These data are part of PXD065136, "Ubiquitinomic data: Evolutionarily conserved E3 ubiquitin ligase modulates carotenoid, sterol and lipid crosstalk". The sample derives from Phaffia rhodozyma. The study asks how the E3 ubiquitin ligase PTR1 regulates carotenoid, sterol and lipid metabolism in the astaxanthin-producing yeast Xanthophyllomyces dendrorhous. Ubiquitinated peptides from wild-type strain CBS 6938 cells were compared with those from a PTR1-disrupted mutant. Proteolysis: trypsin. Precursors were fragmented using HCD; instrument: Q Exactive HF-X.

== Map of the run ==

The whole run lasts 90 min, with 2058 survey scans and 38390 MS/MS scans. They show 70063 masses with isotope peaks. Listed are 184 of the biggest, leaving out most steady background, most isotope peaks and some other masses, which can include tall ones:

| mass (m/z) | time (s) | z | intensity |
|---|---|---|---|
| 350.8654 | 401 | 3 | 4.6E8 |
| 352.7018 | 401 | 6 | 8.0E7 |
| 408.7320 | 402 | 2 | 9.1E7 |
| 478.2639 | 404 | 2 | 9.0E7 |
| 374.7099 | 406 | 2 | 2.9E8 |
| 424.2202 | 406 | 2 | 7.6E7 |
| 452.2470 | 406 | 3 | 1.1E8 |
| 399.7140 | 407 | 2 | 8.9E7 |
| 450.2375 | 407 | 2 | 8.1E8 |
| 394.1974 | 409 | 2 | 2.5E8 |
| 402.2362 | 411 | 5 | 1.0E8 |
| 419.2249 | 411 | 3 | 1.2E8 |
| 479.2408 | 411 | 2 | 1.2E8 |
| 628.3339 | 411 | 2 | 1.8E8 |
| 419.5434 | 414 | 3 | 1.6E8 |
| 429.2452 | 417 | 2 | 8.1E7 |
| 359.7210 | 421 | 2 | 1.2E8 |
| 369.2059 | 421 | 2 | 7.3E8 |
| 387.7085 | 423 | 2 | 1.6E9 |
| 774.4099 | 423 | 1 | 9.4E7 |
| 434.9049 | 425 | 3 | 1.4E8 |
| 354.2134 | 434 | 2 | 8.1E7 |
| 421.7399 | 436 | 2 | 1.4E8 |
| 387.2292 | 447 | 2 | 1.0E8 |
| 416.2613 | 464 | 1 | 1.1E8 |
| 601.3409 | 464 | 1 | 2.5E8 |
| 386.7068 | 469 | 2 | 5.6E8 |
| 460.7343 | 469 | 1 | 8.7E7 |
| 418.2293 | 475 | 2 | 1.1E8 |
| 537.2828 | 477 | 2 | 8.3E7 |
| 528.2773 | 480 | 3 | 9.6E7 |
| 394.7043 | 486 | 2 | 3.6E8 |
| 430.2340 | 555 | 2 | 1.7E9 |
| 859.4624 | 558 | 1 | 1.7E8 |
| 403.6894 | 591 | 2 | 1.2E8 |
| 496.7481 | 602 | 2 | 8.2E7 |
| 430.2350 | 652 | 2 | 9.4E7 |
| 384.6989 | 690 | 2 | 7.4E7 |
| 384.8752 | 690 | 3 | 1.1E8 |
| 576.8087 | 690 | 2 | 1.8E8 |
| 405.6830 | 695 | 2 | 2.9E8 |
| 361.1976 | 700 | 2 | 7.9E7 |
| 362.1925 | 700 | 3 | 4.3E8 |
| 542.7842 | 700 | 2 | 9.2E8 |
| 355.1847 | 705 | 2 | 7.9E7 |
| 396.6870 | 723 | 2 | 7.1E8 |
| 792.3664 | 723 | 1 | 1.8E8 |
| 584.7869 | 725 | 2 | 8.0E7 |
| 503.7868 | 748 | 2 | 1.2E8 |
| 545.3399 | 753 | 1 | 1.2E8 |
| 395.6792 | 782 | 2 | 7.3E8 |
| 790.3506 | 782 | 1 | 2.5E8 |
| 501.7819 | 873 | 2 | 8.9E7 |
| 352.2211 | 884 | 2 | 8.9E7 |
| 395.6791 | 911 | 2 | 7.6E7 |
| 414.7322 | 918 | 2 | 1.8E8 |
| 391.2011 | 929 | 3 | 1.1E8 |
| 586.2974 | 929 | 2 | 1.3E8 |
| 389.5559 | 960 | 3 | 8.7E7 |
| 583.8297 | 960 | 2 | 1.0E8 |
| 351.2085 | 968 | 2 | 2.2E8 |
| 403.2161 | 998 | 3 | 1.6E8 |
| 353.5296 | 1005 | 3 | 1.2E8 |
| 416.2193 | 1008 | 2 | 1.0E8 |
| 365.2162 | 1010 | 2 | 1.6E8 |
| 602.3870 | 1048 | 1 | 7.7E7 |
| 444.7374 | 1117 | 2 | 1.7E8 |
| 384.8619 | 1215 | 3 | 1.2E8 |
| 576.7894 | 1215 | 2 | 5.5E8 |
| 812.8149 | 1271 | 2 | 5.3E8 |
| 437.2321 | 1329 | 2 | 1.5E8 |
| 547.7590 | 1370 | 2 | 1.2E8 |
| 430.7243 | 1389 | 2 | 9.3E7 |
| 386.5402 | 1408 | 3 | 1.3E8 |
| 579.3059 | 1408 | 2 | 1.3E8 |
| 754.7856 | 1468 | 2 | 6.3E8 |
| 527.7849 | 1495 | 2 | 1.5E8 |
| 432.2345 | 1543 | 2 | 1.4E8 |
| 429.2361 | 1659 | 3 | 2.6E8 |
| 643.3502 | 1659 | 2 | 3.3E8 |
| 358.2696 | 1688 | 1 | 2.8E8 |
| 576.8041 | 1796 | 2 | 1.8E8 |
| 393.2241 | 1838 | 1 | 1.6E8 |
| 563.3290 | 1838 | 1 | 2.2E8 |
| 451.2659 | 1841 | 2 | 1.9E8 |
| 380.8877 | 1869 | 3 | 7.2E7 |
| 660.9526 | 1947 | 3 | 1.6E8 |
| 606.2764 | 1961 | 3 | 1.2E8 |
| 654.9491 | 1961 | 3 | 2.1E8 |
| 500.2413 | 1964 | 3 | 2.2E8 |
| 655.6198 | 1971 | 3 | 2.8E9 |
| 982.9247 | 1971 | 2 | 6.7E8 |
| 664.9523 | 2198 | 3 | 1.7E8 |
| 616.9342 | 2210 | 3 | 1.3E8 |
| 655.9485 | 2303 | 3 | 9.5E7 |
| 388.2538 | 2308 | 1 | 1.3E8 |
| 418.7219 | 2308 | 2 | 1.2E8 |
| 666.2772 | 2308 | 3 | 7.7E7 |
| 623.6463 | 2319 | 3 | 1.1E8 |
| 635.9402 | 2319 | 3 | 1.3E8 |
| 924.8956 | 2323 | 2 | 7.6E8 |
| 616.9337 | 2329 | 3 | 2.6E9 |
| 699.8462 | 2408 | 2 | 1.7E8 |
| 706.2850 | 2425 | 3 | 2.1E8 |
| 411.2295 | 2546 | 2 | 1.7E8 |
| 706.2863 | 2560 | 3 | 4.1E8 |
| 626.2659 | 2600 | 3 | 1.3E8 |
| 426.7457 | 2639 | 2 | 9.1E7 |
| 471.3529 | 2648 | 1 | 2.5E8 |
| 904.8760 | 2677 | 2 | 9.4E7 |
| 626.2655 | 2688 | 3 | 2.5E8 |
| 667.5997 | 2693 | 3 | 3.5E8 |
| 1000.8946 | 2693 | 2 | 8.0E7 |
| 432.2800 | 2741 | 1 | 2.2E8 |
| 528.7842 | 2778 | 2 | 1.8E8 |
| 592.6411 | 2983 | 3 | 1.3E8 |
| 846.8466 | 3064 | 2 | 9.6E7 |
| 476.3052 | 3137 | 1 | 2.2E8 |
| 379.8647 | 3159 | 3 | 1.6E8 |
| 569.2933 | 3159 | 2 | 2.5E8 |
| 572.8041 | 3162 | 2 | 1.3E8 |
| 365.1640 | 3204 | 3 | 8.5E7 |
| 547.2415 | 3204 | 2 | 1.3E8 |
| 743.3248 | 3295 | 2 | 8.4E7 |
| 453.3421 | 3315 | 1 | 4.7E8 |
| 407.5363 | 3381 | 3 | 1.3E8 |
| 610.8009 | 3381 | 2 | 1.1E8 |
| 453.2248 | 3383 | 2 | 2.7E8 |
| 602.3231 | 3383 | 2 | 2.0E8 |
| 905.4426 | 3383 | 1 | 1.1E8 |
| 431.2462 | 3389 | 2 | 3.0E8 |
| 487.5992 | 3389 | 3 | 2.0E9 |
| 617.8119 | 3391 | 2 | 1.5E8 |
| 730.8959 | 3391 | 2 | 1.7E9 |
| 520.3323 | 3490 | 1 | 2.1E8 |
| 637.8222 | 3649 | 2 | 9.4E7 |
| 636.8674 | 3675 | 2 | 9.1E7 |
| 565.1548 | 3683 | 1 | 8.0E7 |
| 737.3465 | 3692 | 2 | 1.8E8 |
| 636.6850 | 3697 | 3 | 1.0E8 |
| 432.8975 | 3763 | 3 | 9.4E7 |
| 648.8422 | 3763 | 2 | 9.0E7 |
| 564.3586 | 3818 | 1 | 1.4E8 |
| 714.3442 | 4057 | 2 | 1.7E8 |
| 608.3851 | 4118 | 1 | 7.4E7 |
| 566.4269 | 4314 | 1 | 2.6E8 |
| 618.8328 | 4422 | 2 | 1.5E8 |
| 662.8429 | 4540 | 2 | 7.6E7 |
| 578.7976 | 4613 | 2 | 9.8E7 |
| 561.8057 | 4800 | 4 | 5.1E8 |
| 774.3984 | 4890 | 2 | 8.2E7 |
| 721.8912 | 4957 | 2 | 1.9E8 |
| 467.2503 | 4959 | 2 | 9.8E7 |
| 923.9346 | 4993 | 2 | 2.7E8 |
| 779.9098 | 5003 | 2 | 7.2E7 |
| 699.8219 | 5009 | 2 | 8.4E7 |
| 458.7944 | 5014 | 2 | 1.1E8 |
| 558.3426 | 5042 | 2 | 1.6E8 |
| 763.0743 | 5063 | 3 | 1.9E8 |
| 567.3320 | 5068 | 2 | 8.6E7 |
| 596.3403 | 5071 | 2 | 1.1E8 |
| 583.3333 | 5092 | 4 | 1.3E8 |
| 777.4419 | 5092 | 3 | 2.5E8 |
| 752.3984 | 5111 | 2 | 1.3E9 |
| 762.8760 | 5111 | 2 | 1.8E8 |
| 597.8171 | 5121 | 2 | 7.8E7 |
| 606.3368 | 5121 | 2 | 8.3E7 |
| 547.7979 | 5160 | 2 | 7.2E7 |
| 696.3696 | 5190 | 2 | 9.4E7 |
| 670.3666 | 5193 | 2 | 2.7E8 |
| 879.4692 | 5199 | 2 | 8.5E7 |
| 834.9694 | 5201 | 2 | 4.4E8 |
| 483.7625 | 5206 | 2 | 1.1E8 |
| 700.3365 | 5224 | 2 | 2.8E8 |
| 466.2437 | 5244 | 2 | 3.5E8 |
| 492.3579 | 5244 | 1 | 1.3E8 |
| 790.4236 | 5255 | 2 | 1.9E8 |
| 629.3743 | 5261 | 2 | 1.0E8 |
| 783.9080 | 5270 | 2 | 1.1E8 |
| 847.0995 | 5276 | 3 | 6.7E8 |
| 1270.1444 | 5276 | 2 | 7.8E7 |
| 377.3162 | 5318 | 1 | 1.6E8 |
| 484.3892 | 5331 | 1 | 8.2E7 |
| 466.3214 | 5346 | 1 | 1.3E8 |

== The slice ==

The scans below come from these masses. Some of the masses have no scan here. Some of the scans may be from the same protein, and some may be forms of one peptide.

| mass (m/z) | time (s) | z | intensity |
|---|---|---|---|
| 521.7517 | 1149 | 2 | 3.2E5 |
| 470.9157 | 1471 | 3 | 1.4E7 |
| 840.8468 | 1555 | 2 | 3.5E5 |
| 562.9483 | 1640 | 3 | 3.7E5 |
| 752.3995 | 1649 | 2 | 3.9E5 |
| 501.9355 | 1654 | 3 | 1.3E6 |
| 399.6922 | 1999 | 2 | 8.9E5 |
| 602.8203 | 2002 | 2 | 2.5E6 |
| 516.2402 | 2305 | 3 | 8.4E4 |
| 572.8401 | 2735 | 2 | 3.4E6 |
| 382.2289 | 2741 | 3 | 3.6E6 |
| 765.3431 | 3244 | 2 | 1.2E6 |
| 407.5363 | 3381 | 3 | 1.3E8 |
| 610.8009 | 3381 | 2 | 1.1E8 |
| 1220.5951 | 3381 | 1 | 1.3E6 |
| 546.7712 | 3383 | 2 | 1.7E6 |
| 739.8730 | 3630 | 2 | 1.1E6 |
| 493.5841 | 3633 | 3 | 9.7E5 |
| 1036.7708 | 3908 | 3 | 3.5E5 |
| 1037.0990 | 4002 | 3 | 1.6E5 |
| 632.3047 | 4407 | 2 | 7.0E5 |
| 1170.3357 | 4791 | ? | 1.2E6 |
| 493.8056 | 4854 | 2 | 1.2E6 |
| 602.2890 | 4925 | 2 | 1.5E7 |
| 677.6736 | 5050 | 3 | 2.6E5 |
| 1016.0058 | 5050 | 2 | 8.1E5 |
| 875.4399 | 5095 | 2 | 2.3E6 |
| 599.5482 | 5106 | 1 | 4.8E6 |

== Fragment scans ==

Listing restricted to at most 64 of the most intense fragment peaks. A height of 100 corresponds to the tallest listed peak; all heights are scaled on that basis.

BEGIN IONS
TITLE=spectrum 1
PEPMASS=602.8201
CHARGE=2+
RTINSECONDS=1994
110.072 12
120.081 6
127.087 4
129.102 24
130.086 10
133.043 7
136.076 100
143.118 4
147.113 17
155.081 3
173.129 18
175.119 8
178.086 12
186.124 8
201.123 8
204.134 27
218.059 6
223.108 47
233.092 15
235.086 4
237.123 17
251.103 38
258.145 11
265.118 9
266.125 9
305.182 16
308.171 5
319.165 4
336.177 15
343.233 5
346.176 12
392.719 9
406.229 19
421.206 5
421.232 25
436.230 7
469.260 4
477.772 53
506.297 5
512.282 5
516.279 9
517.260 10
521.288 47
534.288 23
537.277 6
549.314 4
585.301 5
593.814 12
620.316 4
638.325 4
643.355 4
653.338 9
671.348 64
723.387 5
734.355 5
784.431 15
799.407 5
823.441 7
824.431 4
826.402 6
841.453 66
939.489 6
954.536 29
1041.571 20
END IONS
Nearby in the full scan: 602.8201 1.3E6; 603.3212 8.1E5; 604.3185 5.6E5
ID: YSLGLHQTTGK (99%)
Fragment ions: 147.113 is y1, 204.134 is y2, 305.182 is y3, 406.229 is y4, 784.431 is y7, 392.719 is y7++, 841.453 is y8, 421.232 is y8++, 954.536 is y9, 477.772 is y9++, 1041.571 is y10, 521.288 is y10++, 251.103 is b2, 421.206 is b4, 534.288 is b5, 671.348 is b6, 336.177 is b6++, 799.407 is b7, 129.102 is y1-H2O, 130.086 is y1-NH3, 186.124 is y2-H2O, 517.260 is y5-NH3, 823.441 is y8-H2O, 824.431 is y8-NH3, 469.260 is y9-NH3++, 512.282 is y10-H2O++, 233.092 is b2-H2O, 346.176 is b3-H2O, 516.279 is b5-H2O, 653.338 is b6-H2O, 223.108 is a2, 506.297 is a5, 643.355 is a6, 593.814 is precursor-H2O++, 173.129 is internal SL-CO, 201.123 is internal SL, 258.145 is internal SLG, 266.125 is internal HQ, 308.171 is internal GLH, 436.230 is internal GLHQ, 110.072 is imm(H), 136.076 is imm(Y)

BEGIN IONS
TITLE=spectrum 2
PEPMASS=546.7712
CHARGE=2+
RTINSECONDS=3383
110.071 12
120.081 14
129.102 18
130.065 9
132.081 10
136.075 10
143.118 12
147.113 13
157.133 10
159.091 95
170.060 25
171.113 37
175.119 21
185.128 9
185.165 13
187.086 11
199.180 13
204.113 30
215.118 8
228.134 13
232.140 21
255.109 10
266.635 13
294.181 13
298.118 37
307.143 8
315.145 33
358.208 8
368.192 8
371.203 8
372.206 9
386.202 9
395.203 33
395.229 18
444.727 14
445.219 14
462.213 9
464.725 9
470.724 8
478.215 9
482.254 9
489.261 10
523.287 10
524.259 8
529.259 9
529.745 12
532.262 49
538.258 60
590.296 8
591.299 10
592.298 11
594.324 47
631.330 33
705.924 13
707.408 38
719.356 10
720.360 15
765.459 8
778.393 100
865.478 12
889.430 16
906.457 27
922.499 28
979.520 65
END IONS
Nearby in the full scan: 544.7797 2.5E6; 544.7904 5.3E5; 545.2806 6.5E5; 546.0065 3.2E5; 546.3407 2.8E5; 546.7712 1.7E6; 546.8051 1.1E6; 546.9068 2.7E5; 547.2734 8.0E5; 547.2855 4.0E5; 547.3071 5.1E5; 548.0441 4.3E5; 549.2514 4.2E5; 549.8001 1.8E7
ID: WQFVHGYR (99%)
Fragment ions: 175.119 is y1, 395.203 is y3, 532.262 is y4, 266.635 is y4++, 631.330 is y5, 778.393 is y6, 906.457 is y7, 315.145 is b2, 462.213 is b3, 889.430 is y7-NH3, 445.219 is y7-NH3++, 298.118 is b2-NH3, 538.258 is precursor-NH3++, 110.071 is imm(H), 120.081 is imm(F), 136.075 is imm(Y), 159.091 is imm(W)

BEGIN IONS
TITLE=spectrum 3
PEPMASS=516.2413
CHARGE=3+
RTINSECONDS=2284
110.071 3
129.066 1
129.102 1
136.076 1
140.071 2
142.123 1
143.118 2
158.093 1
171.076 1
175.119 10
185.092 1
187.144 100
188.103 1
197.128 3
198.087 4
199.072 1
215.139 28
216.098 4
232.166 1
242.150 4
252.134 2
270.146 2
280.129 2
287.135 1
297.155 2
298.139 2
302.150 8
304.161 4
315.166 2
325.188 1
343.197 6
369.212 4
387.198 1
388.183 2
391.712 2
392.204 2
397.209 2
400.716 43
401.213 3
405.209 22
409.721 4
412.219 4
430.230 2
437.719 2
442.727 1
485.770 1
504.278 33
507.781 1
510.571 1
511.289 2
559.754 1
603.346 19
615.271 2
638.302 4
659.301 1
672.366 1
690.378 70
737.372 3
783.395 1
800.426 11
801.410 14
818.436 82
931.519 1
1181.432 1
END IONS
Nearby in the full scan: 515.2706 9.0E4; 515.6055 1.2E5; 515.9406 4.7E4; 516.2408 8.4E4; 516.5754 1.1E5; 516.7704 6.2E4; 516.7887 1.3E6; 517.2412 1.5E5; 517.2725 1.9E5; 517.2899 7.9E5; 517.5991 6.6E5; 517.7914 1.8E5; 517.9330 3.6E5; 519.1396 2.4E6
ID: QTAQDEHVNYWR (90%)
Fragment ions: 175.119 is y1, 638.302 is y4, 737.372 is y5, 437.719 is y6++, 559.754 is y8++, 659.301 is y10++, 158.093 is y1-NH3, 615.271 is y9-NH3++, 110.071 is imm(H), 136.076 is imm(Y)
Likely co-fragmented peptide: TLQSVVTER [z=2] - 215.139 is b2, 304.161 is y2, 343.197 is b3, 405.209 is y3, 430.230 is b4, 504.278 is y4, 603.346 is y5, 690.378 is y6, 818.436 is y7, 931.519 is y8

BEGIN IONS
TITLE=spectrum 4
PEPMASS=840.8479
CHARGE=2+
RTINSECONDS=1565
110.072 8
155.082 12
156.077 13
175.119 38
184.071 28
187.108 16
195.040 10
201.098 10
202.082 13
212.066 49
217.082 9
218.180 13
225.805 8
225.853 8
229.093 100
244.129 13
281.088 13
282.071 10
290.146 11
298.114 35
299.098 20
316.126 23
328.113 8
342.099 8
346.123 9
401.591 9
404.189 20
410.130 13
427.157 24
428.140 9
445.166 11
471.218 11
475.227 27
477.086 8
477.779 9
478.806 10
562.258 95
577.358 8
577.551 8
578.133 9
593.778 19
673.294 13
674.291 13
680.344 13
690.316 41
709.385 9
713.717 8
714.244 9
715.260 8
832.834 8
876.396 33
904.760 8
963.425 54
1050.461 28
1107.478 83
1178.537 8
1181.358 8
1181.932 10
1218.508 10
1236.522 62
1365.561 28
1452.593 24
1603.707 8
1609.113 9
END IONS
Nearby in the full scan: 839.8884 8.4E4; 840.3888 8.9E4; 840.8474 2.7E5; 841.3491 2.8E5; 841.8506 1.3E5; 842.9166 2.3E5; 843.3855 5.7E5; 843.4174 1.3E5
ID: NNSEEGSSWQSANDR (99%)
Fragment ions: 175.119 is y1, 290.146 is y2, 404.189 is y3, 475.227 is y4, 562.258 is y5, 690.316 is y6, 876.396 is y7, 963.425 is y8, 1050.461 is y9, 1107.478 is y10, 1236.522 is y11, 1365.561 is y12, 1452.593 is y13, 229.093 is b2, 316.126 is b3, 445.166 is b4, 673.294 is y6-NH3, 1218.508 is y11-H2O, 212.066 is b2-NH3, 298.114 is b3-H2O, 299.098 is b3-NH3, 427.157 is b4-H2O, 428.140 is b4-NH3, 201.098 is a2, 184.071 is internal NS-H2O, 202.082 is internal NS, 217.082 is internal SE, 328.113 is internal SEE-H2O, 346.123 is internal SEE

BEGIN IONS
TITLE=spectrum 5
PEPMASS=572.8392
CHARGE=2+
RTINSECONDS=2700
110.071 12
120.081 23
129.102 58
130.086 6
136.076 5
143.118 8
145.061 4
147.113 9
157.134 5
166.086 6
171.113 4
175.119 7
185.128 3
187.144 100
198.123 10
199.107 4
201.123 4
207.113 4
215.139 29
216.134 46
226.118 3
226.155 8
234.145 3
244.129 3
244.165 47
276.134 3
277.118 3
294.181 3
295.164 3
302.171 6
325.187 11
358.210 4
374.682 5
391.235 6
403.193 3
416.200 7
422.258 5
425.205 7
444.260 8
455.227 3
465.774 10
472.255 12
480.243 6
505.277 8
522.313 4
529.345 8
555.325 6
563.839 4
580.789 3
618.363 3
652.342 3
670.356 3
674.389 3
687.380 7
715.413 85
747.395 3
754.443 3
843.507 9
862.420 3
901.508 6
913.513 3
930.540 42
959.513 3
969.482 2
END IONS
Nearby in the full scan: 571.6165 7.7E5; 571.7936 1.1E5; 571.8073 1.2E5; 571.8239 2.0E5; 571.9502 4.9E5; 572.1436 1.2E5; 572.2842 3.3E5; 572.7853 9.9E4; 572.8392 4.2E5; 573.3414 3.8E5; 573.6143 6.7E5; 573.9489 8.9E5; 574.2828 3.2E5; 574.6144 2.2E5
ID: TLSKPINFPK (99%)
Fragment ions: 147.113 is y1, 244.165 is y2, 391.235 is y3, 505.277 is y4, 618.363 is y5, 715.413 is y6, 358.210 is y6++, 843.507 is y7, 422.258 is y7++, 930.540 is y8, 465.774 is y8++, 522.313 is y9++, 215.139 is b2, 302.171 is b3, 754.443 is b7, 901.508 is b8, 129.102 is y1-H2O, 130.086 is y1-NH3, 226.155 is y2-H2O, 913.513 is y8-NH3, 187.144 is a2, 563.839 is precursor-H2O++, 198.123 is internal SK-H2O, 201.123 is internal LS, 216.134 is internal SK, 325.187 is internal PIN, 472.255 is internal PINF, 120.081 is imm(F)

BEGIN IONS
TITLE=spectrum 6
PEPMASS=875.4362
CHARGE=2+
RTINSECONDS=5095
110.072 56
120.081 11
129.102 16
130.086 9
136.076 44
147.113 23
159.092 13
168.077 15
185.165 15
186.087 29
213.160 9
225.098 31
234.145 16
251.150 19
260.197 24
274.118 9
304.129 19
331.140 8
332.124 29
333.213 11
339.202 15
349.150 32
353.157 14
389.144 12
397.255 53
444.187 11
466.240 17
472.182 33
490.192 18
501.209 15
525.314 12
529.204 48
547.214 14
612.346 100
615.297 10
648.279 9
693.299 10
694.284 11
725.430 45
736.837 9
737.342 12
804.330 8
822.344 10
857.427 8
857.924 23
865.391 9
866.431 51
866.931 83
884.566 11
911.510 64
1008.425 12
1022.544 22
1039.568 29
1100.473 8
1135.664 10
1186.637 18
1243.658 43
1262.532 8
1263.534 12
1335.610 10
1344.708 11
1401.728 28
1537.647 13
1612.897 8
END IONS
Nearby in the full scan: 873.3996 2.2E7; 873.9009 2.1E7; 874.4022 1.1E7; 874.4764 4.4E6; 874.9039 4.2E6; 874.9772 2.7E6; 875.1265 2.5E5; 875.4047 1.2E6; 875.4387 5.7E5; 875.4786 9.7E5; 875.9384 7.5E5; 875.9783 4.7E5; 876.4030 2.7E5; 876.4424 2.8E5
ID: QGYGTGFQWISQHLK (99%)
Fragment ions: 147.113 is y1, 260.197 is y2, 397.255 is y3, 525.314 is y4, 612.346 is y5, 725.430 is y6, 911.510 is y7, 1039.568 is y8, 1186.637 is y9, 1243.658 is y10, 1344.708 is y11, 1401.728 is y12, 186.087 is b2, 349.150 is b3, 129.102 is y1-H2O, 130.086 is y1-NH3, 1022.544 is y8-NH3, 168.077 is b2-H2O, 331.140 is b3-H2O, 332.124 is b3-NH3, 389.144 is b4-NH3, 490.192 is b5-NH3, 547.214 is b6-NH3, 693.299 is b7-H2O, 694.284 is b7-NH3, 822.344 is b8-NH3, 1008.425 is b9-NH3, 1335.610 is b12-H2O, 736.837 is b13-H2O++, 866.431 is precursor-H2O++, 866.931 is precursor-NH3++, 251.150 is internal HL, 353.157 is internal SQH, 466.240 is internal ISQH, 110.072 is imm(H), 120.081 is imm(F), 136.076 is imm(Y), 159.092 is imm(W), 737.342 is b13-H2O++ 13C

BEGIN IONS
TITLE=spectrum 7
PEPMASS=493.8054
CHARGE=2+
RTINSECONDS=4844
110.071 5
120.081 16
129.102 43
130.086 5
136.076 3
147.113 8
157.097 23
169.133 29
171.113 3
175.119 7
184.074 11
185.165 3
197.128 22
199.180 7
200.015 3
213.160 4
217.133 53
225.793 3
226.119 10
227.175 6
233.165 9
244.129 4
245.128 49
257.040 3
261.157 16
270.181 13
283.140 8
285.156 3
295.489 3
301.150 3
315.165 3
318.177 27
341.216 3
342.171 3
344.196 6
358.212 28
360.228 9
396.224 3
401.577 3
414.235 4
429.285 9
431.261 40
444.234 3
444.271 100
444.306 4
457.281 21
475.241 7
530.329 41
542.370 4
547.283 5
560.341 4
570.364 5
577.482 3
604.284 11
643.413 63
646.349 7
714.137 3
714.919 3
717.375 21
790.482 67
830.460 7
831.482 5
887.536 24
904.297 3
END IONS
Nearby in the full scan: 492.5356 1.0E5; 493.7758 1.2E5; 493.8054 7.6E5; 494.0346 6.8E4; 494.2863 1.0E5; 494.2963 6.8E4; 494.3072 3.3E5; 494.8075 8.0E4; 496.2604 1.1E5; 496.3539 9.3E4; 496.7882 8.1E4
ID: VPFLVLGNK (99%)
Fragment ions: 147.113 is y1, 261.157 is y2, 318.177 is y3, 431.261 is y4, 530.329 is y5, 643.413 is y6, 790.482 is y7, 887.536 is y8, 444.271 is y8++, 197.128 is b2, 344.196 is b3, 457.281 is b4, 129.102 is y1-H2O, 130.086 is y1-NH3, 244.129 is y2-NH3, 301.150 is y3-NH3, 414.235 is y4-NH3, 169.133 is a2, 429.285 is a4, 171.113 is internal LG, 185.165 is internal LV-CO, 213.160 is internal LV, 217.133 is internal PF-CO, 245.128 is internal PF, 270.181 is internal VLG, 285.156 is internal LGN, 358.212 is internal PFL, 360.228 is internal FLV, 570.364 is internal PFLVL, 120.081 is imm(F)

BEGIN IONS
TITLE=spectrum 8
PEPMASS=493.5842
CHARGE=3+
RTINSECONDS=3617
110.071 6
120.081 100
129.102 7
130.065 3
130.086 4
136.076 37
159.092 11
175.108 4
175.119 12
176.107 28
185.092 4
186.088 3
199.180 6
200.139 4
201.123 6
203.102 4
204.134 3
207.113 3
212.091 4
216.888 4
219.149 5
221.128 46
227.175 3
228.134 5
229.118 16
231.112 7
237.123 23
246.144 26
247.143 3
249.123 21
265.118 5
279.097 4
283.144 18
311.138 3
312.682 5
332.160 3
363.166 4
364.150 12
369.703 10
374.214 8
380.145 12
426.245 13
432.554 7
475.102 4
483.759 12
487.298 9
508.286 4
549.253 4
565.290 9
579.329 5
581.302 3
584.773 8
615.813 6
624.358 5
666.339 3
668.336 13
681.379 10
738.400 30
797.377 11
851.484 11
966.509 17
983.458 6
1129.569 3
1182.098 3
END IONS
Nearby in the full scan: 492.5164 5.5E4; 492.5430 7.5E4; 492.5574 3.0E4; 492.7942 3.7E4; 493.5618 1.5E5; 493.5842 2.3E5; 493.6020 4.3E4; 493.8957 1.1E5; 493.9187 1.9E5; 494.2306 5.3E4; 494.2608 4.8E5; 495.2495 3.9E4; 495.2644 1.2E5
ID: FTTYDLGGHLQAR (99%)
Fragment ions: 175.119 is y1, 374.214 is y3, 487.298 is y4, 624.358 is y5, 312.682 is y5++, 681.379 is y6, 738.400 is y7, 369.703 is y7++, 851.484 is y8, 426.245 is y8++, 966.509 is y9, 483.759 is y9++, 1129.569 is y10, 565.290 is y10++, 615.813 is y11++, 666.339 is y12++, 249.123 is b2, 231.112 is b2-H2O, 332.160 is b3-H2O, 221.128 is a2, 175.108 is internal TT-CO, 185.092 is internal TT-H2O, 201.123 is internal DL-CO, 203.102 is internal TT, 228.134 is internal LGG, 229.118 is internal DL, 237.123 is internal TY-CO, 265.118 is internal TY, 279.097 is internal YD, 380.145 is internal TYD, 110.071 is imm(H), 120.081 is imm(F), 136.076 is imm(Y)
Likely co-fragmented peptide: FYANWESYKDR [z=3] - 311.138 is b2, 581.302 is y4, 668.336 is y5, 797.377 is y6, 983.458 is y7

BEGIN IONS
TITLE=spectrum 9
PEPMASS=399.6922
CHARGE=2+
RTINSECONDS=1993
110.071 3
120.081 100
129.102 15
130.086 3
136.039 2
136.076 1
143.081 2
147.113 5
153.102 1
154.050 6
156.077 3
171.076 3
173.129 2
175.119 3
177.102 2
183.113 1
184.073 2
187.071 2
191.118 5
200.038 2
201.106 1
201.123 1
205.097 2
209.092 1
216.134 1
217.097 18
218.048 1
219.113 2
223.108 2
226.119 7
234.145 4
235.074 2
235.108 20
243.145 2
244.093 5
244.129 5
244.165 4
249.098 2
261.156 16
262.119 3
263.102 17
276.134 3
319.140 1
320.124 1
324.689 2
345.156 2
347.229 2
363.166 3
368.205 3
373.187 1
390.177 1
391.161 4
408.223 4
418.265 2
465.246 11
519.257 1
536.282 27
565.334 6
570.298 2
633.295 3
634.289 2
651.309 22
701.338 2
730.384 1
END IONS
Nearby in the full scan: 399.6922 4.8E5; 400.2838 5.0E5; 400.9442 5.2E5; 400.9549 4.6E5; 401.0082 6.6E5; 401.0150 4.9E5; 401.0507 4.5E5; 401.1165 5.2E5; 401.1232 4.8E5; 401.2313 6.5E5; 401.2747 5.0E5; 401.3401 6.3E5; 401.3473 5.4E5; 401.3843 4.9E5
ID: FDAGFNK (99%)
Fragment ions: 147.113 is y1, 261.156 is y2, 408.223 is y3, 465.246 is y4, 536.282 is y5, 651.309 is y6, 263.102 is b2, 391.161 is b4, 129.102 is y1-H2O, 130.086 is y1-NH3, 243.145 is y2-H2O, 244.129 is y2-NH3, 519.257 is y5-NH3, 633.295 is y6-H2O, 634.289 is y6-NH3, 235.108 is a2, 363.166 is a4, 177.102 is internal GF-CO, 187.071 is internal DA, 205.097 is internal GF, 244.093 is internal DAG, 262.119 is internal FN, 276.134 is internal AGF, 319.140 is internal GFN, 390.177 is internal AGFN, 120.081 is imm(F)

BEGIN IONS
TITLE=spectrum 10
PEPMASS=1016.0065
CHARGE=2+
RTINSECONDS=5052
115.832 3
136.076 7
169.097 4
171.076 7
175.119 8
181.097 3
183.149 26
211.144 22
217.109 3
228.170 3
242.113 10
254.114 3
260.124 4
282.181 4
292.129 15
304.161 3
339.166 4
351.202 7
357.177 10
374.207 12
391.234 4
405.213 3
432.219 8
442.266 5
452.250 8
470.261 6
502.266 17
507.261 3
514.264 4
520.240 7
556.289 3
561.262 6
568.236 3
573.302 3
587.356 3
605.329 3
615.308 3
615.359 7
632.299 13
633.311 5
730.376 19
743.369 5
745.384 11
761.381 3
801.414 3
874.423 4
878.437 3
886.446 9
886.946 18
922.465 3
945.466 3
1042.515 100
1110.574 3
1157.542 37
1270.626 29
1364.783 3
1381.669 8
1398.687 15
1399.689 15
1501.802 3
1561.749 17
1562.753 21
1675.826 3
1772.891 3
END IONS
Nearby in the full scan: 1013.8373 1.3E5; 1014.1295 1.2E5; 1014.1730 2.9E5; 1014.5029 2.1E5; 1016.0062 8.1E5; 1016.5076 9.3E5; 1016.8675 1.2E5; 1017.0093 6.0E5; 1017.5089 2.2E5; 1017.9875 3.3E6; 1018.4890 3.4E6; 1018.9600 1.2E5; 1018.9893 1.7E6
ID: TSAPIYQLDPAEIAEQER (99%)
Fragment ions: 175.119 is y1, 304.161 is y2, 432.219 is y3, 561.262 is y4, 632.299 is y5, 745.384 is y6, 874.423 is y7, 945.466 is y8, 1042.515 is y9, 1157.542 is y10, 1270.626 is y11, 1398.687 is y12, 1561.749 is y13, 886.446 is y15++, 260.124 is b3, 357.177 is b4, 470.261 is b5, 761.381 is b7, 1381.669 is y12-NH3, 171.076 is b2-H2O, 242.113 is b3-H2O, 339.166 is b4-H2O, 452.250 is b5-H2O, 615.308 is b6-H2O, 743.369 is b7-H2O, 442.266 is a5, 169.097 is internal AP, 183.149 is internal PI-CO, 211.144 is internal PI, 282.181 is internal API, 292.129 is internal YQ, 374.207 is internal PIY, 405.213 is internal IYQ, 502.266 is internal PIYQ, 520.240 is internal YQLD, 730.376 is internal PIYQLD, 136.076 is imm(Y), 886.946 is y15++ 13C, 1399.689 is y12 13C, 1562.753 is y13 13C

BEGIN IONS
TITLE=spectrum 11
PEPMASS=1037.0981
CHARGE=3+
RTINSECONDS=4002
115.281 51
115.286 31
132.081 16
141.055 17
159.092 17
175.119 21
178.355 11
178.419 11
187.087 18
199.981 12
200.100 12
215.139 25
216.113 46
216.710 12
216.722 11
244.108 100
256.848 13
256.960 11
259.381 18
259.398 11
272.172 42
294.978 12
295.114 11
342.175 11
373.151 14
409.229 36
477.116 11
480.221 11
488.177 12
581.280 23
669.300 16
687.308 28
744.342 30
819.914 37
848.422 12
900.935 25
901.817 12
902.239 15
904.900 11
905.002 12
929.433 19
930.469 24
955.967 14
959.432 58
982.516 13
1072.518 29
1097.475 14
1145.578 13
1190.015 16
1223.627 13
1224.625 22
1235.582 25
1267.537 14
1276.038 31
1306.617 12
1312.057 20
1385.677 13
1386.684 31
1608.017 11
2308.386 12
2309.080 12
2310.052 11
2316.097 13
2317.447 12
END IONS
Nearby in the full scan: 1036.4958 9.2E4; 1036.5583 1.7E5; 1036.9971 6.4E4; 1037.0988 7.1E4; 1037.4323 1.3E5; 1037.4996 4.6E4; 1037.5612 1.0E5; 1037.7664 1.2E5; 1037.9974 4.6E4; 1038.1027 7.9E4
ID: GWEDAGN[+0.9840]GQNDEESANQAYISQYGDHPR (90%)
Fragment ions: 175.119 is y1, 272.172 is y2, 409.229 is y3, 581.280 is y5, 744.342 is y6, 959.432 is y8, 480.221 is y8++, 1072.518 is y9, 1235.582 is y10, 1306.617 is y11, 1097.475 is y19++, 1190.015 is y21++, 1276.038 is y23++, 244.108 is b2, 373.151 is b3, 488.177 is b4, 1267.537 is y23-NH3++, 216.113 is a2, 159.092 is imm(W)

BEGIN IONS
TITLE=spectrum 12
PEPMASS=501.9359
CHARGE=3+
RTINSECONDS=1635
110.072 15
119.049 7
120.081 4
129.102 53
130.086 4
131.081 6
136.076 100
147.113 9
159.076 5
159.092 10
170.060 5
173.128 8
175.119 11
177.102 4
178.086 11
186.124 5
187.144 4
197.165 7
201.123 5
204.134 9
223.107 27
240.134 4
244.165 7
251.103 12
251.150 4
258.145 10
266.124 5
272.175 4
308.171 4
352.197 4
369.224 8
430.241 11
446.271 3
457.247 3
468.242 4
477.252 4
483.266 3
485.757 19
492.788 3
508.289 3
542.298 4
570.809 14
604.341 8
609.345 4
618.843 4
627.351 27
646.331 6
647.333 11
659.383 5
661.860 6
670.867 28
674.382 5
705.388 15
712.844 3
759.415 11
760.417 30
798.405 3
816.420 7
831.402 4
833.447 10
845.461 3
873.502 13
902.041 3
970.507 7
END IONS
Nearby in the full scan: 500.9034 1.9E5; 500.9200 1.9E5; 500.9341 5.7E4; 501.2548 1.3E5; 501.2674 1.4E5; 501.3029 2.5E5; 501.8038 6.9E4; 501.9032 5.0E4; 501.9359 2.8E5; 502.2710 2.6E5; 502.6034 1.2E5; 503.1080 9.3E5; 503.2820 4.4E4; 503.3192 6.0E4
Compared with scan 1, the neutral mass is about 299.16 Da heavier. Shared peaks include scan 1's b2, y1 and y2. Shifted by that mass, divided by the ion's charge: that scan's y3 to 604.341 (y5 here), y4 to 705.388 (y6 here), y7++ to 542.298 (y9++ here), y8++ to 570.809 (y10++ here), y9++ to 627.351 (y11++ here).
ID: YSLGLHQTTGK[+114.0429]GK (99%)
Fragment ions: 147.113 is y1, 204.134 is y2, 446.271 is y3, 604.341 is y5, 705.388 is y6, 833.447 is y7, 970.507 is y8, 485.757 is y8++, 542.298 is y9++, 570.809 is y10++, 627.351 is y11++, 670.867 is y12++, 251.103 is b2, 129.102 is y1-H2O, 130.086 is y1-NH3, 186.124 is y2-H2O, 816.420 is y7-NH3, 618.843 is y11-NH3++, 661.860 is y12-H2O++, 223.107 is a2, 131.081 is internal TG-CO, 159.076 is internal TG, 173.128 is internal SL-CO, 201.123 is internal SL, 240.134 is internal SLG-H2O, 251.150 is internal LH, 258.145 is internal SLG, 266.124 is internal HQ, 308.171 is internal GLH, 110.072 is imm(H), 136.076 is imm(Y)
Likely co-fragmented peptide: KILYNPPR [z=2] - 175.119 is y1, 369.224 is y3, 483.266 is y4, 646.331 is y5, 759.415 is y6

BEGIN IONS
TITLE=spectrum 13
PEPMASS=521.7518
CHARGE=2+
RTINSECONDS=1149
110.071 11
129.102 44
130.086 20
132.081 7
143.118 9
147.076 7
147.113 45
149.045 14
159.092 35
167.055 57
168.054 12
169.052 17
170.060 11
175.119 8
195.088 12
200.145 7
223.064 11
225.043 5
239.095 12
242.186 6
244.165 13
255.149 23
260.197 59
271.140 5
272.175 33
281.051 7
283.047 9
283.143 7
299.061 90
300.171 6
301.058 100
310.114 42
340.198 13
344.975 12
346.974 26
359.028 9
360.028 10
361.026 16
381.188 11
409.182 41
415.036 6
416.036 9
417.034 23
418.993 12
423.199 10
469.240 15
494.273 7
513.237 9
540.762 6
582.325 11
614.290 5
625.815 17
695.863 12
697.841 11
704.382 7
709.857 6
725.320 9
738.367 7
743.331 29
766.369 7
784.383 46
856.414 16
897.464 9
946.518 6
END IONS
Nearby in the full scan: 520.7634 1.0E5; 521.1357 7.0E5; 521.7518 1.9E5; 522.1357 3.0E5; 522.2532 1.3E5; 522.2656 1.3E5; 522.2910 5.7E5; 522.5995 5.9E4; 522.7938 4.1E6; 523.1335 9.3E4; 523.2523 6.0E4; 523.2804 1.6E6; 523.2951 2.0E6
ID: WLEENSHK (99%)
Fragment ions: 147.113 is y1, 614.290 is y5, 743.331 is y6, 856.414 is y7, 300.171 is b2, 129.102 is y1-H2O, 130.086 is y1-NH3, 725.320 is y6-H2O, 272.175 is a2, 513.237 is precursor-NH3++, 110.071 is imm(H), 159.092 is imm(W)

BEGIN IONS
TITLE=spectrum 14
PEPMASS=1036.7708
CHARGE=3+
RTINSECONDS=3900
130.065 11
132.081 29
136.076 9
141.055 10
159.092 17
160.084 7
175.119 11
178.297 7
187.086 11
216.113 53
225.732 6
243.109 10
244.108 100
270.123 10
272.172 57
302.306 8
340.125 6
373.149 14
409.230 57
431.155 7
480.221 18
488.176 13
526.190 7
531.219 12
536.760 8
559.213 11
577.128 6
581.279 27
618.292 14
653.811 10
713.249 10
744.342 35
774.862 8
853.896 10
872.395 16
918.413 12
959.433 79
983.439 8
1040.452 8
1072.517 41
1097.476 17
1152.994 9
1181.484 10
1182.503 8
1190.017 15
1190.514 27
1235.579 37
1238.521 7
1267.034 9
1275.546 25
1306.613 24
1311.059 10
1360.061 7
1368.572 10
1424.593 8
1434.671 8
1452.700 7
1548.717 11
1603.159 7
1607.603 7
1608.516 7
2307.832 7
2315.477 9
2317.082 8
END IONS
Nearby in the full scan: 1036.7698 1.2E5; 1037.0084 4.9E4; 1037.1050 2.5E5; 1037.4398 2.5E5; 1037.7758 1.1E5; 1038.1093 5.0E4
Compared with scan 11, this peptide measures about 0.98 Da lighter. Shared peaks include scan 11's y6, y8, y8++, y9, y10, y11, y19++ and y21++. Shifted by that mass, divided by the ion's charge: scan 11's y23++ to 1275.546.
ID: GWEDAGNGQNDEESANQAYISQYGDHPR (99%)
Fragment ions: 175.119 is y1, 272.172 is y2, 409.230 is y3, 581.279 is y5, 744.342 is y6, 872.395 is y7, 959.433 is y8, 480.221 is y8++, 1072.517 is y9, 536.760 is y9++, 1235.579 is y10, 618.292 is y10++, 1306.613 is y11, 653.811 is y11++, 1434.671 is y12, 1548.717 is y13, 774.862 is y13++, 853.896 is y15++, 918.413 is y16++, 1040.452 is y18++, 1097.476 is y19++, 1190.017 is y21++, 1275.546 is y23++, 1311.059 is y24++, 1368.572 is y25++, 244.108 is b2, 373.149 is b3, 488.176 is b4, 559.213 is b5, 1152.994 is y20-NH3++, 1238.521 is y22-NH3++, 1267.034 is y23-NH3++, 1360.061 is y25-NH3++, 1424.593 is y26-NH3++, 713.249 is b7-NH3, 216.113 is a2, 531.219 is a5, 243.109 is internal QN, 431.155 is internal WED, 136.076 is imm(Y), 159.092 is imm(W), 1190.514 is y21++ 13C

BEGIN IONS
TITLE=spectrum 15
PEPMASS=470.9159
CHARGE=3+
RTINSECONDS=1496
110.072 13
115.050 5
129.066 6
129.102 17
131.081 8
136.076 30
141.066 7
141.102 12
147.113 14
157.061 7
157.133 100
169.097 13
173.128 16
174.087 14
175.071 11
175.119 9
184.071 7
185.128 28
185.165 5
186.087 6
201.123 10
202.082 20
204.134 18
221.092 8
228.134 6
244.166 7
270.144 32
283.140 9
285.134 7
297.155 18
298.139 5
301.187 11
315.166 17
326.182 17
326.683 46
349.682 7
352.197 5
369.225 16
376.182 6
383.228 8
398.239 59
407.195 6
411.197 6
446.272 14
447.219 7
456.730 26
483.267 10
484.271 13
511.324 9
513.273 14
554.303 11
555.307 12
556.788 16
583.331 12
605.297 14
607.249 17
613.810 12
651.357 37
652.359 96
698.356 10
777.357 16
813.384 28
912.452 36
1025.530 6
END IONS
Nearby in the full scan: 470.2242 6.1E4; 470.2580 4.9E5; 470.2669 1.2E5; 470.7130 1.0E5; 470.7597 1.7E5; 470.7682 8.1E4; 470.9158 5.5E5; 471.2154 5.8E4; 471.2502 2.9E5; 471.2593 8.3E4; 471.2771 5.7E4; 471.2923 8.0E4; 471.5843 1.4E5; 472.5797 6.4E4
ID: no peptide assigned

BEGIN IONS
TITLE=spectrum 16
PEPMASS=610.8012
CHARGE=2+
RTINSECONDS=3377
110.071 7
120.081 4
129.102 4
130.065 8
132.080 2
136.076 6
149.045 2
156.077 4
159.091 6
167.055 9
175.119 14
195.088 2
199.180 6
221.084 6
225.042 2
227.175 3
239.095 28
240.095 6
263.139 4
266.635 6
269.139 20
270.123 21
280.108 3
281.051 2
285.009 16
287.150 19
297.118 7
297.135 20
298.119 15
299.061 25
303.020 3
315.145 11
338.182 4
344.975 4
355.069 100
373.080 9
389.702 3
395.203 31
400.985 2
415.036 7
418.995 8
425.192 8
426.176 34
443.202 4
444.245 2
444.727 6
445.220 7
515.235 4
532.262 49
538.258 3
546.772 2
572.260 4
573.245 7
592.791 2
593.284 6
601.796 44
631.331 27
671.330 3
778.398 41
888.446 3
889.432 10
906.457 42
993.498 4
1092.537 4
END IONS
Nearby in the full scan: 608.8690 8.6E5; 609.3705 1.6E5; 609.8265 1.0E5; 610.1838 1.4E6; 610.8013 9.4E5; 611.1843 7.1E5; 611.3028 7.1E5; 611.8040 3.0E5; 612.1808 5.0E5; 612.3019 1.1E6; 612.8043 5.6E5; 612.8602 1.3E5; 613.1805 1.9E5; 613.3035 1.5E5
Relative to scan 2, the neutral mass is about 128.06 Da heavier. Recurring here: that scan's y1, y3, y4, y4++, y5, y6 and y7. Moved by the same mass: that scan's b2 to 443.202 (b3 here).
ID: QWQFVHGYR (99%)
Fragment ions: 175.119 is y1, 338.182 is y2, 395.203 is y3, 532.262 is y4, 266.635 is y4++, 631.331 is y5, 778.398 is y6, 389.702 is y6++, 906.457 is y7, 1092.537 is y8, 546.772 is y8++, 315.145 is b2, 443.202 is b3, 515.235 is y4-NH3, 889.432 is y7-NH3, 445.220 is y7-NH3++, 538.258 is y8-NH3++, 297.135 is b2-H2O, 298.119 is b2-NH3, 425.192 is b3-H2O, 426.176 is b3-NH3, 572.260 is b4-H2O, 573.245 is b4-NH3, 671.330 is b5-H2O, 287.150 is a2, 601.796 is precursor-H2O++, 195.088 is internal HG, 110.071 is imm(H), 120.081 is imm(F), 136.076 is imm(Y), 159.091 is imm(W)

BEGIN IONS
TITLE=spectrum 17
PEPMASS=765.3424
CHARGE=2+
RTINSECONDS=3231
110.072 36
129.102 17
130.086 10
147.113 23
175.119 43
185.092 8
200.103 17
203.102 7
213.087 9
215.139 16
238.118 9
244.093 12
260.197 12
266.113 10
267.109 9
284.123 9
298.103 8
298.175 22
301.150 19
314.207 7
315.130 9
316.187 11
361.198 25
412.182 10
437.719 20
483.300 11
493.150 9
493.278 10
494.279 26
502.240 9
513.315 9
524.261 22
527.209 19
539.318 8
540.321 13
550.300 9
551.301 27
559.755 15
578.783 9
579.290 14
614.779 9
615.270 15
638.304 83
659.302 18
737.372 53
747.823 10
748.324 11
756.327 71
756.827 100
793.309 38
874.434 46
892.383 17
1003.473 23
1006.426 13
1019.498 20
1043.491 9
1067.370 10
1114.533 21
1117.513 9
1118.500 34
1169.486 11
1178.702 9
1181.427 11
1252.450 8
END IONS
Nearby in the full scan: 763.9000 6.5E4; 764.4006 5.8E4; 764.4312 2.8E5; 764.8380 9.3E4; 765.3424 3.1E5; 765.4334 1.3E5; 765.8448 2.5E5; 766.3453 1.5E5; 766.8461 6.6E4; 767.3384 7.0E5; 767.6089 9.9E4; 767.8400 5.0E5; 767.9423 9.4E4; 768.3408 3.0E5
Against scan 3, this peptide measures about 17.03 Da lighter. Shared peaks include that scan's y1, y4, y5, y6++, y8++ and y10++.
ID: [-17.0265]-QTAQDEHVNYWR (99%)
Fragment ions: 175.119 is y1, 361.198 is y2, 524.261 is y3, 638.304 is y4, 737.372 is y5, 874.434 is y6, 437.719 is y6++, 1003.473 is y7, 502.240 is y7++, 1118.500 is y8, 559.755 is y8++, 659.302 is y10++, 213.087 is b2, 284.123 is b3, 412.182 is b4, 527.209 is b5, 793.309 is b7, 892.383 is b8, 1006.426 is b9, 1169.486 is b10, 614.779 is y9-H2O++, 615.270 is y9-NH3++, 266.113 is b3-H2O, 185.092 is a2, 756.827 is precursor-NH3++, 200.103 is internal AQ, 244.093 is internal QD, 267.109 is internal EH, 301.150 is internal TAQ, 315.130 is internal AQD, 110.072 is imm(H)

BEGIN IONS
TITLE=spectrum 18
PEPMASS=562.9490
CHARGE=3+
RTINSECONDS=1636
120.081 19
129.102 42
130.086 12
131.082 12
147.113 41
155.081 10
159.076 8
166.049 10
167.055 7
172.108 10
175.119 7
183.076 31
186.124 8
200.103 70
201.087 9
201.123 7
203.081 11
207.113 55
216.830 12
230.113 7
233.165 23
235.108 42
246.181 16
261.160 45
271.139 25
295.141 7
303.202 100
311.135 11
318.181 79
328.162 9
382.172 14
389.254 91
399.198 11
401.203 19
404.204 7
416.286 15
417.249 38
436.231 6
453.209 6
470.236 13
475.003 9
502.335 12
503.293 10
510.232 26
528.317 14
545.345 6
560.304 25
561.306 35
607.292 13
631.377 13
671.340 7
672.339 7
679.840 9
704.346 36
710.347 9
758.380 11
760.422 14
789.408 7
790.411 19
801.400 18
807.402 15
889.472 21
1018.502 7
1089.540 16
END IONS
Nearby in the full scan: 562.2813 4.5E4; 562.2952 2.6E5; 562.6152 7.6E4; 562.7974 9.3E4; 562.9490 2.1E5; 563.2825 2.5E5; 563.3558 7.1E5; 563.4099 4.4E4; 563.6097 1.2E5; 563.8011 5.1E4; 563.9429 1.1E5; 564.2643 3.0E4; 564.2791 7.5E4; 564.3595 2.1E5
ID: AQAQAQAEEEELK[+114.0429]K (99%)
Fragment ions: 147.113 is y1, 389.254 is y2, 502.335 is y3, 631.377 is y4, 760.422 is y5, 1018.502 is y7, 1089.540 is y8, 200.103 is b2, 271.139 is b3, 399.198 is b4, 470.236 is b5, 129.102 is y1-H2O, 130.086 is y1-NH3, 436.231 is y6-H2O++, 183.076 is b2-NH3, 382.172 is b4-NH3, 453.209 is b5-NH3, 172.108 is a2, 328.162 is internal QAQ

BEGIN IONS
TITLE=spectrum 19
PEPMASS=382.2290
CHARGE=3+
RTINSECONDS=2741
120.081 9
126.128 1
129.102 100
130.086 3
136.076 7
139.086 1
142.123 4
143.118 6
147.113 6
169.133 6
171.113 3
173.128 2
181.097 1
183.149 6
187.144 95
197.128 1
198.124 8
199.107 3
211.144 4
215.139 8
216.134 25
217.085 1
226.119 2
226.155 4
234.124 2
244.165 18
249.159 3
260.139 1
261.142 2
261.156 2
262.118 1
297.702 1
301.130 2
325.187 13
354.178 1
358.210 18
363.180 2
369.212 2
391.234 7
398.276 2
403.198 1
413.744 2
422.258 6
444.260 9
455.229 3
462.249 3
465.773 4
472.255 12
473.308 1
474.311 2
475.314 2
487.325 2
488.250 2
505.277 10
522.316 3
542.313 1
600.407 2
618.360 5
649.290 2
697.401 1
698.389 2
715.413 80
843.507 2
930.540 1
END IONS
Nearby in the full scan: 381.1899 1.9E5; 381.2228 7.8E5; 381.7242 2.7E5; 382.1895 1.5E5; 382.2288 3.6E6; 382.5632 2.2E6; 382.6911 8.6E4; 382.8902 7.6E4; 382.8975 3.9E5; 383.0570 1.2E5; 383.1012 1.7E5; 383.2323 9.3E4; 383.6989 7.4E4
Same neutral mass as scan 5, in a different charge state. Shared peaks include that scan's y5, y6, y6++, y7, y7++, y8, y8++ and y9++.
ID: TLSKPINFPK (99%)
Fragment ions: 147.113 is y1, 244.165 is y2, 391.234 is y3, 505.277 is y4, 618.360 is y5, 715.413 is y6, 358.210 is y6++, 843.507 is y7, 422.258 is y7++, 930.540 is y8, 465.773 is y8++, 522.316 is y9++, 215.139 is b2, 129.102 is y1-H2O, 130.086 is y1-NH3, 226.155 is y2-H2O, 488.250 is y4-NH3, 698.389 is y6-NH3, 413.744 is y7-NH3++, 197.128 is b2-H2O, 369.212 is b7-NH3++, 187.144 is a2, 183.149 is internal PI-CO, 198.124 is internal SK-H2O, 211.144 is internal PI, 216.134 is internal SK, 234.124 is internal NF-CO, 262.118 is internal NF, 325.187 is internal PIN, 472.255 is internal PINF, 120.081 is imm(F)

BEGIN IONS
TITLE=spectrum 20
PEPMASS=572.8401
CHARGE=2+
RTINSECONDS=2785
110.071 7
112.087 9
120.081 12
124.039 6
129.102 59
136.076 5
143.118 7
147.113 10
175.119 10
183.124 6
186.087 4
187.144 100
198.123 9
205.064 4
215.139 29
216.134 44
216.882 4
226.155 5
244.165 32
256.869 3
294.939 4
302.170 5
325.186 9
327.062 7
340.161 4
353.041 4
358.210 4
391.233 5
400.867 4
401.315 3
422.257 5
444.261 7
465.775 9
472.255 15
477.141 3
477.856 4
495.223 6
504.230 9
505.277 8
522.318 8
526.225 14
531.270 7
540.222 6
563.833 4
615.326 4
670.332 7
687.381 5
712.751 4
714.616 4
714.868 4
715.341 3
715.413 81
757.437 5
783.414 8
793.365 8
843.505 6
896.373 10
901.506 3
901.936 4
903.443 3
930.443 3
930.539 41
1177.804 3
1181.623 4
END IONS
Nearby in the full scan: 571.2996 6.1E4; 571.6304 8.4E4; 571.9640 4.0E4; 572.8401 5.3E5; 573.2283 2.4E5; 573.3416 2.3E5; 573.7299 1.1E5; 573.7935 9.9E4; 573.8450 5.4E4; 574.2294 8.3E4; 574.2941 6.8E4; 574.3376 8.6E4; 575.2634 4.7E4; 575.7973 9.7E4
The same neutral mass as scan 19, in a different charge state. The peaks in common include scan 19's y4, y6, y6++, y7, y7++, y8, y8++ and y9++.
ID: TLSKPINFPK (99%)
Fragment ions: 147.113 is y1, 244.165 is y2, 391.233 is y3, 505.277 is y4, 715.413 is y6, 358.210 is y6++, 843.505 is y7, 422.257 is y7++, 930.539 is y8, 465.775 is y8++, 522.318 is y9++, 215.139 is b2, 302.170 is b3, 901.506 is b8, 129.102 is y1-H2O, 226.155 is y2-H2O, 187.144 is a2, 563.833 is precursor-H2O++, 198.123 is internal SK-H2O, 216.134 is internal SK, 325.186 is internal PIN, 472.255 is internal PINF, 120.081 is imm(F)

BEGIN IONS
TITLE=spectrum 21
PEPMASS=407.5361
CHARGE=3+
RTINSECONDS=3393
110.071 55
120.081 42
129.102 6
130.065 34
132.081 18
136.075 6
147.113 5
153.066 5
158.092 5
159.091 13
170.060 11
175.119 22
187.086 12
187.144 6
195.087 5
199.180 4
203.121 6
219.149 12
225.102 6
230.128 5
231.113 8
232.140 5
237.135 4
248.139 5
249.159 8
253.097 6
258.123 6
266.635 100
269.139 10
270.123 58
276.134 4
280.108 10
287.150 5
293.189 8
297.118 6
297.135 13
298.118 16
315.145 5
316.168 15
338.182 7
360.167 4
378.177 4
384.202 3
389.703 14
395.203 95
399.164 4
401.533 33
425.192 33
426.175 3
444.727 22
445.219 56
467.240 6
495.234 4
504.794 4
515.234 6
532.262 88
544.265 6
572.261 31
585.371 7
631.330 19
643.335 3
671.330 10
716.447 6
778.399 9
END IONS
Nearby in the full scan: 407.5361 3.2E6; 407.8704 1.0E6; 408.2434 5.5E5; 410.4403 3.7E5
Same neutral mass as scan 16, in a different charge state and at about the same time. Shared peaks include scan 16's y1, y2, y3, y4, y4++, y5, y6 and y6++.
ID: QWQFVHGYR (99%)
Fragment ions: 175.119 is y1, 338.182 is y2, 395.203 is y3, 532.262 is y4, 266.635 is y4++, 631.330 is y5, 316.168 is y5++, 778.399 is y6, 389.703 is y6++, 315.145 is b2, 158.092 is y1-NH3, 378.177 is y3-NH3, 515.234 is y4-NH3, 258.123 is y4-NH3++, 445.219 is y7-NH3++, 297.135 is b2-H2O, 298.118 is b2-NH3, 425.192 is b3-H2O, 426.175 is b3-NH3, 572.261 is b4-H2O, 671.330 is b5-H2O, 287.150 is a2, 401.533 is precursor-H2O+++, 195.087 is internal HG, 237.135 is internal VH, 248.139 is internal QF-CO, 276.134 is internal QF, 384.202 is internal FVH, 110.071 is imm(H), 120.081 is imm(F), 136.075 is imm(Y), 159.091 is imm(W)

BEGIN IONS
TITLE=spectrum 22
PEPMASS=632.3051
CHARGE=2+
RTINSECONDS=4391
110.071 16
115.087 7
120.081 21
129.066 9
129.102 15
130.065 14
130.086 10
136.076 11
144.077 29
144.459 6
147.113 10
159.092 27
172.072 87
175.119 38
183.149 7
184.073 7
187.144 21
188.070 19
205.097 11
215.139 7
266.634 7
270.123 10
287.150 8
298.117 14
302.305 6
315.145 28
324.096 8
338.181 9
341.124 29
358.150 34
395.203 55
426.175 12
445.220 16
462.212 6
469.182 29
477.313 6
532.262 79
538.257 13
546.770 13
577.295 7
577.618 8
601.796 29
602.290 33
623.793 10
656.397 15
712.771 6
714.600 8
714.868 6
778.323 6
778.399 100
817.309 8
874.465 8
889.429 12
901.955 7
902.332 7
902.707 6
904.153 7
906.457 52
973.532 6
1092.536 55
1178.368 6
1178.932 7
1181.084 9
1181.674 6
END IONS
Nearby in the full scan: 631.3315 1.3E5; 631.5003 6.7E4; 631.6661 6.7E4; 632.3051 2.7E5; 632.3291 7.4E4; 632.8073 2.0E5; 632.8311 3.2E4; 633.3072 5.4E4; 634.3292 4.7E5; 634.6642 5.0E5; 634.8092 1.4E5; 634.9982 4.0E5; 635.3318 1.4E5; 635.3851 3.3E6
Compared with scan 16, this peptide measures about 43.01 Da heavier. Shared peaks include scan 16's y2, y3, y4, y4++, y6, y7, y8 and y8++. Moved by the same mass: that scan's b2 to 358.150.
ID: [+43.0058]-QWQFVHGYR (85%)
Fragment ions: 175.119 is y1, 338.181 is y2, 395.203 is y3, 532.262 is y4, 266.634 is y4++, 778.399 is y6, 906.457 is y7, 1092.536 is y8, 546.770 is y8++, 172.072 is b1, 358.150 is b2, 889.429 is y7-NH3, 445.220 is y7-NH3++, 538.257 is y8-NH3++, 341.124 is b2-NH3, 469.182 is b3-NH3, 144.077 is a1, 623.793 is precursor-NH3++, 287.150 is internal WQ-CO, 315.145 is internal WQ, 462.212 is internal WQF, 110.071 is imm(H), 120.081 is imm(F), 136.076 is imm(Y), 159.092 is imm(W)

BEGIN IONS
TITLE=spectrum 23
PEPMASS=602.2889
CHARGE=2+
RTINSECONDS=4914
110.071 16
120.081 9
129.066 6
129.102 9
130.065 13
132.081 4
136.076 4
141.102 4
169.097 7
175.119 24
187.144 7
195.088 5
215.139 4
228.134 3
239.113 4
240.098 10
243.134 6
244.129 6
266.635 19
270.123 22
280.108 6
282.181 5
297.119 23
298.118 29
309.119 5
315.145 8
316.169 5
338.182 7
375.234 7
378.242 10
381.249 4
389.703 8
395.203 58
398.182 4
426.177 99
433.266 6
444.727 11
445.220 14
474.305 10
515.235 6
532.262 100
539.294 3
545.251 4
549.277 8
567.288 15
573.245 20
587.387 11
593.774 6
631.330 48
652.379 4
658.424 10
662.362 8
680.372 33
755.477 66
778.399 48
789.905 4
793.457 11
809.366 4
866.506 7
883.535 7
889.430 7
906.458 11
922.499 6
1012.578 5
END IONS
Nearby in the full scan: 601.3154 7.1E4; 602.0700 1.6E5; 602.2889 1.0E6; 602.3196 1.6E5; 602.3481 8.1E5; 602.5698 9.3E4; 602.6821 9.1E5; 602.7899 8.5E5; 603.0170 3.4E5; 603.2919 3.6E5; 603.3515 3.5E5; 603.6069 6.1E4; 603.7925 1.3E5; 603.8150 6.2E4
Against scan 21, the neutral mass is about 17.02 Da lighter. The peaks in common include that scan's y2, y3, y4, y4++, y5, y5++, y6 and y6++. Shifted by that mass: that scan's b2 to 298.118.
ID: [-17.0265]-QWQFVHGYR (99%)
Fragment ions: 175.119 is y1, 338.182 is y2, 395.203 is y3, 532.262 is y4, 266.635 is y4++, 631.330 is y5, 316.169 is y5++, 778.399 is y6, 389.703 is y6++, 906.458 is y7, 298.118 is b2, 426.177 is b3, 573.245 is b4, 809.366 is b6, 515.235 is b8++, 889.430 is y7-NH3, 445.220 is y7-NH3++, 280.108 is b2-H2O, 270.123 is a2, 398.182 is a3, 545.251 is a4, 593.774 is precursor-NH3++, 195.088 is internal HG, 315.145 is internal WQ, 110.071 is imm(H), 120.081 is imm(F), 136.076 is imm(Y)
Likely co-fragmented peptide: THGASLLLEQPALVVTR [z=3] - 239.113 is b2, 375.234 is y3, 474.305 is y4, 567.288 is b6, 587.387 is y5, 658.424 is y6, 680.372 is b7, 755.477 is y7, 793.457 is b8, 883.535 is y8, 922.499 is b9, 1012.578 is y9

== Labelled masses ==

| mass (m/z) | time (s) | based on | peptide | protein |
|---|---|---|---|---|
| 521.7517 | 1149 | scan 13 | WLEENSHK | BNA1 |
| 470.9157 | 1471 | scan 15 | no label | - |
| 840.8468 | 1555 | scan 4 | NNSEEGSSWQSANDR | Uncharacterized protein (A0A0F7SKI4) |
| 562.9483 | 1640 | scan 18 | AQAQAQAEEEELK[+114.0429]K | OTU (Ovarian tumor)-like cysteine protease (A0A0F7SUI4) |
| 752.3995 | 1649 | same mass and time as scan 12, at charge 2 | YSLGLHQTTGK[+114.0429]GK | Small COPII coat GTPase SAR1 (A0A0F7SH71) |
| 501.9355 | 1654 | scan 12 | YSLGLHQTTGK[+114.0429]GK | Small COPII coat GTPase SAR1 (A0A0F7SH71) |
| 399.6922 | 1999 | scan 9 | FDAGFNK | Uncharacterized protein (A0A0F7SKI4) |
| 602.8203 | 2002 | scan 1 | YSLGLHQTTGK | Small COPII coat GTPase SAR1 (A0A0F7SH71) |
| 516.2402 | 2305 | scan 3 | QTAQDEHVNYWR | Uncharacterized protein (A0A0F7SKI4) |
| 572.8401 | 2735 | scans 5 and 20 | TLSKPINFPK | BNA1 |
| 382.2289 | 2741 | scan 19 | TLSKPINFPK | BNA1 |
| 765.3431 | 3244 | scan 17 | [-17.0265]-QTAQDEHVNYWR | Uncharacterized protein (A0A0F7SKI4) |
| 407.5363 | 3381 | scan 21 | QWQFVHGYR | Uncharacterized protein (A0A0F7SKI4) |
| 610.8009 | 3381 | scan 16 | QWQFVHGYR | Uncharacterized protein (A0A0F7SKI4) |
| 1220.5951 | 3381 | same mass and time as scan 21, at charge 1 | QWQFVHGYR | Uncharacterized protein (A0A0F7SKI4) |
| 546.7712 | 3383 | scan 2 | WQFVHGYR | Uncharacterized protein (A0A0F7SKI4) |
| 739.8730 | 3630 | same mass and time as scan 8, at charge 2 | FTTYDLGGHLQAR | Small COPII coat GTPase SAR1 (A0A0F7SH71) |
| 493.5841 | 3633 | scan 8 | FTTYDLGGHLQAR | Small COPII coat GTPase SAR1 (A0A0F7SH71) |
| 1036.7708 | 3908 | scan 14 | GWEDAGNGQNDEESANQAYISQYGDHPR | Uncharacterized protein (A0A0F7SKI4) |
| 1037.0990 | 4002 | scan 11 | GWEDAGN[+0.9840]GQNDEESANQAYISQYGDHPR | Uncharacterized protein (A0A0F7SKI4) |
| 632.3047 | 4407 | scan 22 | [+43.0058]-QWQFVHGYR | Uncharacterized protein (A0A0F7SKI4) |
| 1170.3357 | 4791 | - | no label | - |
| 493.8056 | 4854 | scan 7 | VPFLVLGNK | Small COPII coat GTPase SAR1 (A0A0F7SH71) |
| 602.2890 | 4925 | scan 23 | [-17.0265]-QWQFVHGYR | Uncharacterized protein (A0A0F7SKI4) |
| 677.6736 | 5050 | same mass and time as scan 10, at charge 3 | TSAPIYQLDPAEIAEQER | OTU (Ovarian tumor)-like cysteine protease (A0A0F7SUI4) |
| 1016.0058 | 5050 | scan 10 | TSAPIYQLDPAEIAEQER | OTU (Ovarian tumor)-like cysteine protease (A0A0F7SUI4) |
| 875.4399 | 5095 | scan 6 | QGYGTGFQWISQHLK | Small COPII coat GTPase SAR1 (A0A0F7SH71) |
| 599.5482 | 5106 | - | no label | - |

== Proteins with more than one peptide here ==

- Scans 1, 6, 7, 8 and 12: 5 peptides of Small COPII coat GTPase SAR1 (A0A0F7SH71, Phaffia rhodozyma). These scans cover residues 66-78, 122-130, 144-156 and 177-191 of its 191 residues.
- Scans 2, 3, 4, 9, 11, 14, 16, 17, 21, 22 and 23: 6 peptides of Uncharacterized protein (A0A0F7SKI4, Phaffia rhodozyma). These scans cover residues 13-83 of its 90 residues.
- Scans 5, 13, 19 and 20: 2 peptides of 3-hydroxyanthranilate 3,4-dioxygenase (BNA1, A0A0F7SSL1, Phaffia rhodozyma). These scans cover residues 28-45 of its 204 residues.
- Scans 10 and 18: 2 peptides of OTU (Ovarian tumor)-like cysteine protease (A0A0F7SUI4, Phaffia rhodozyma). These scans cover residues 22-39 and 63-76 of its 315 residues.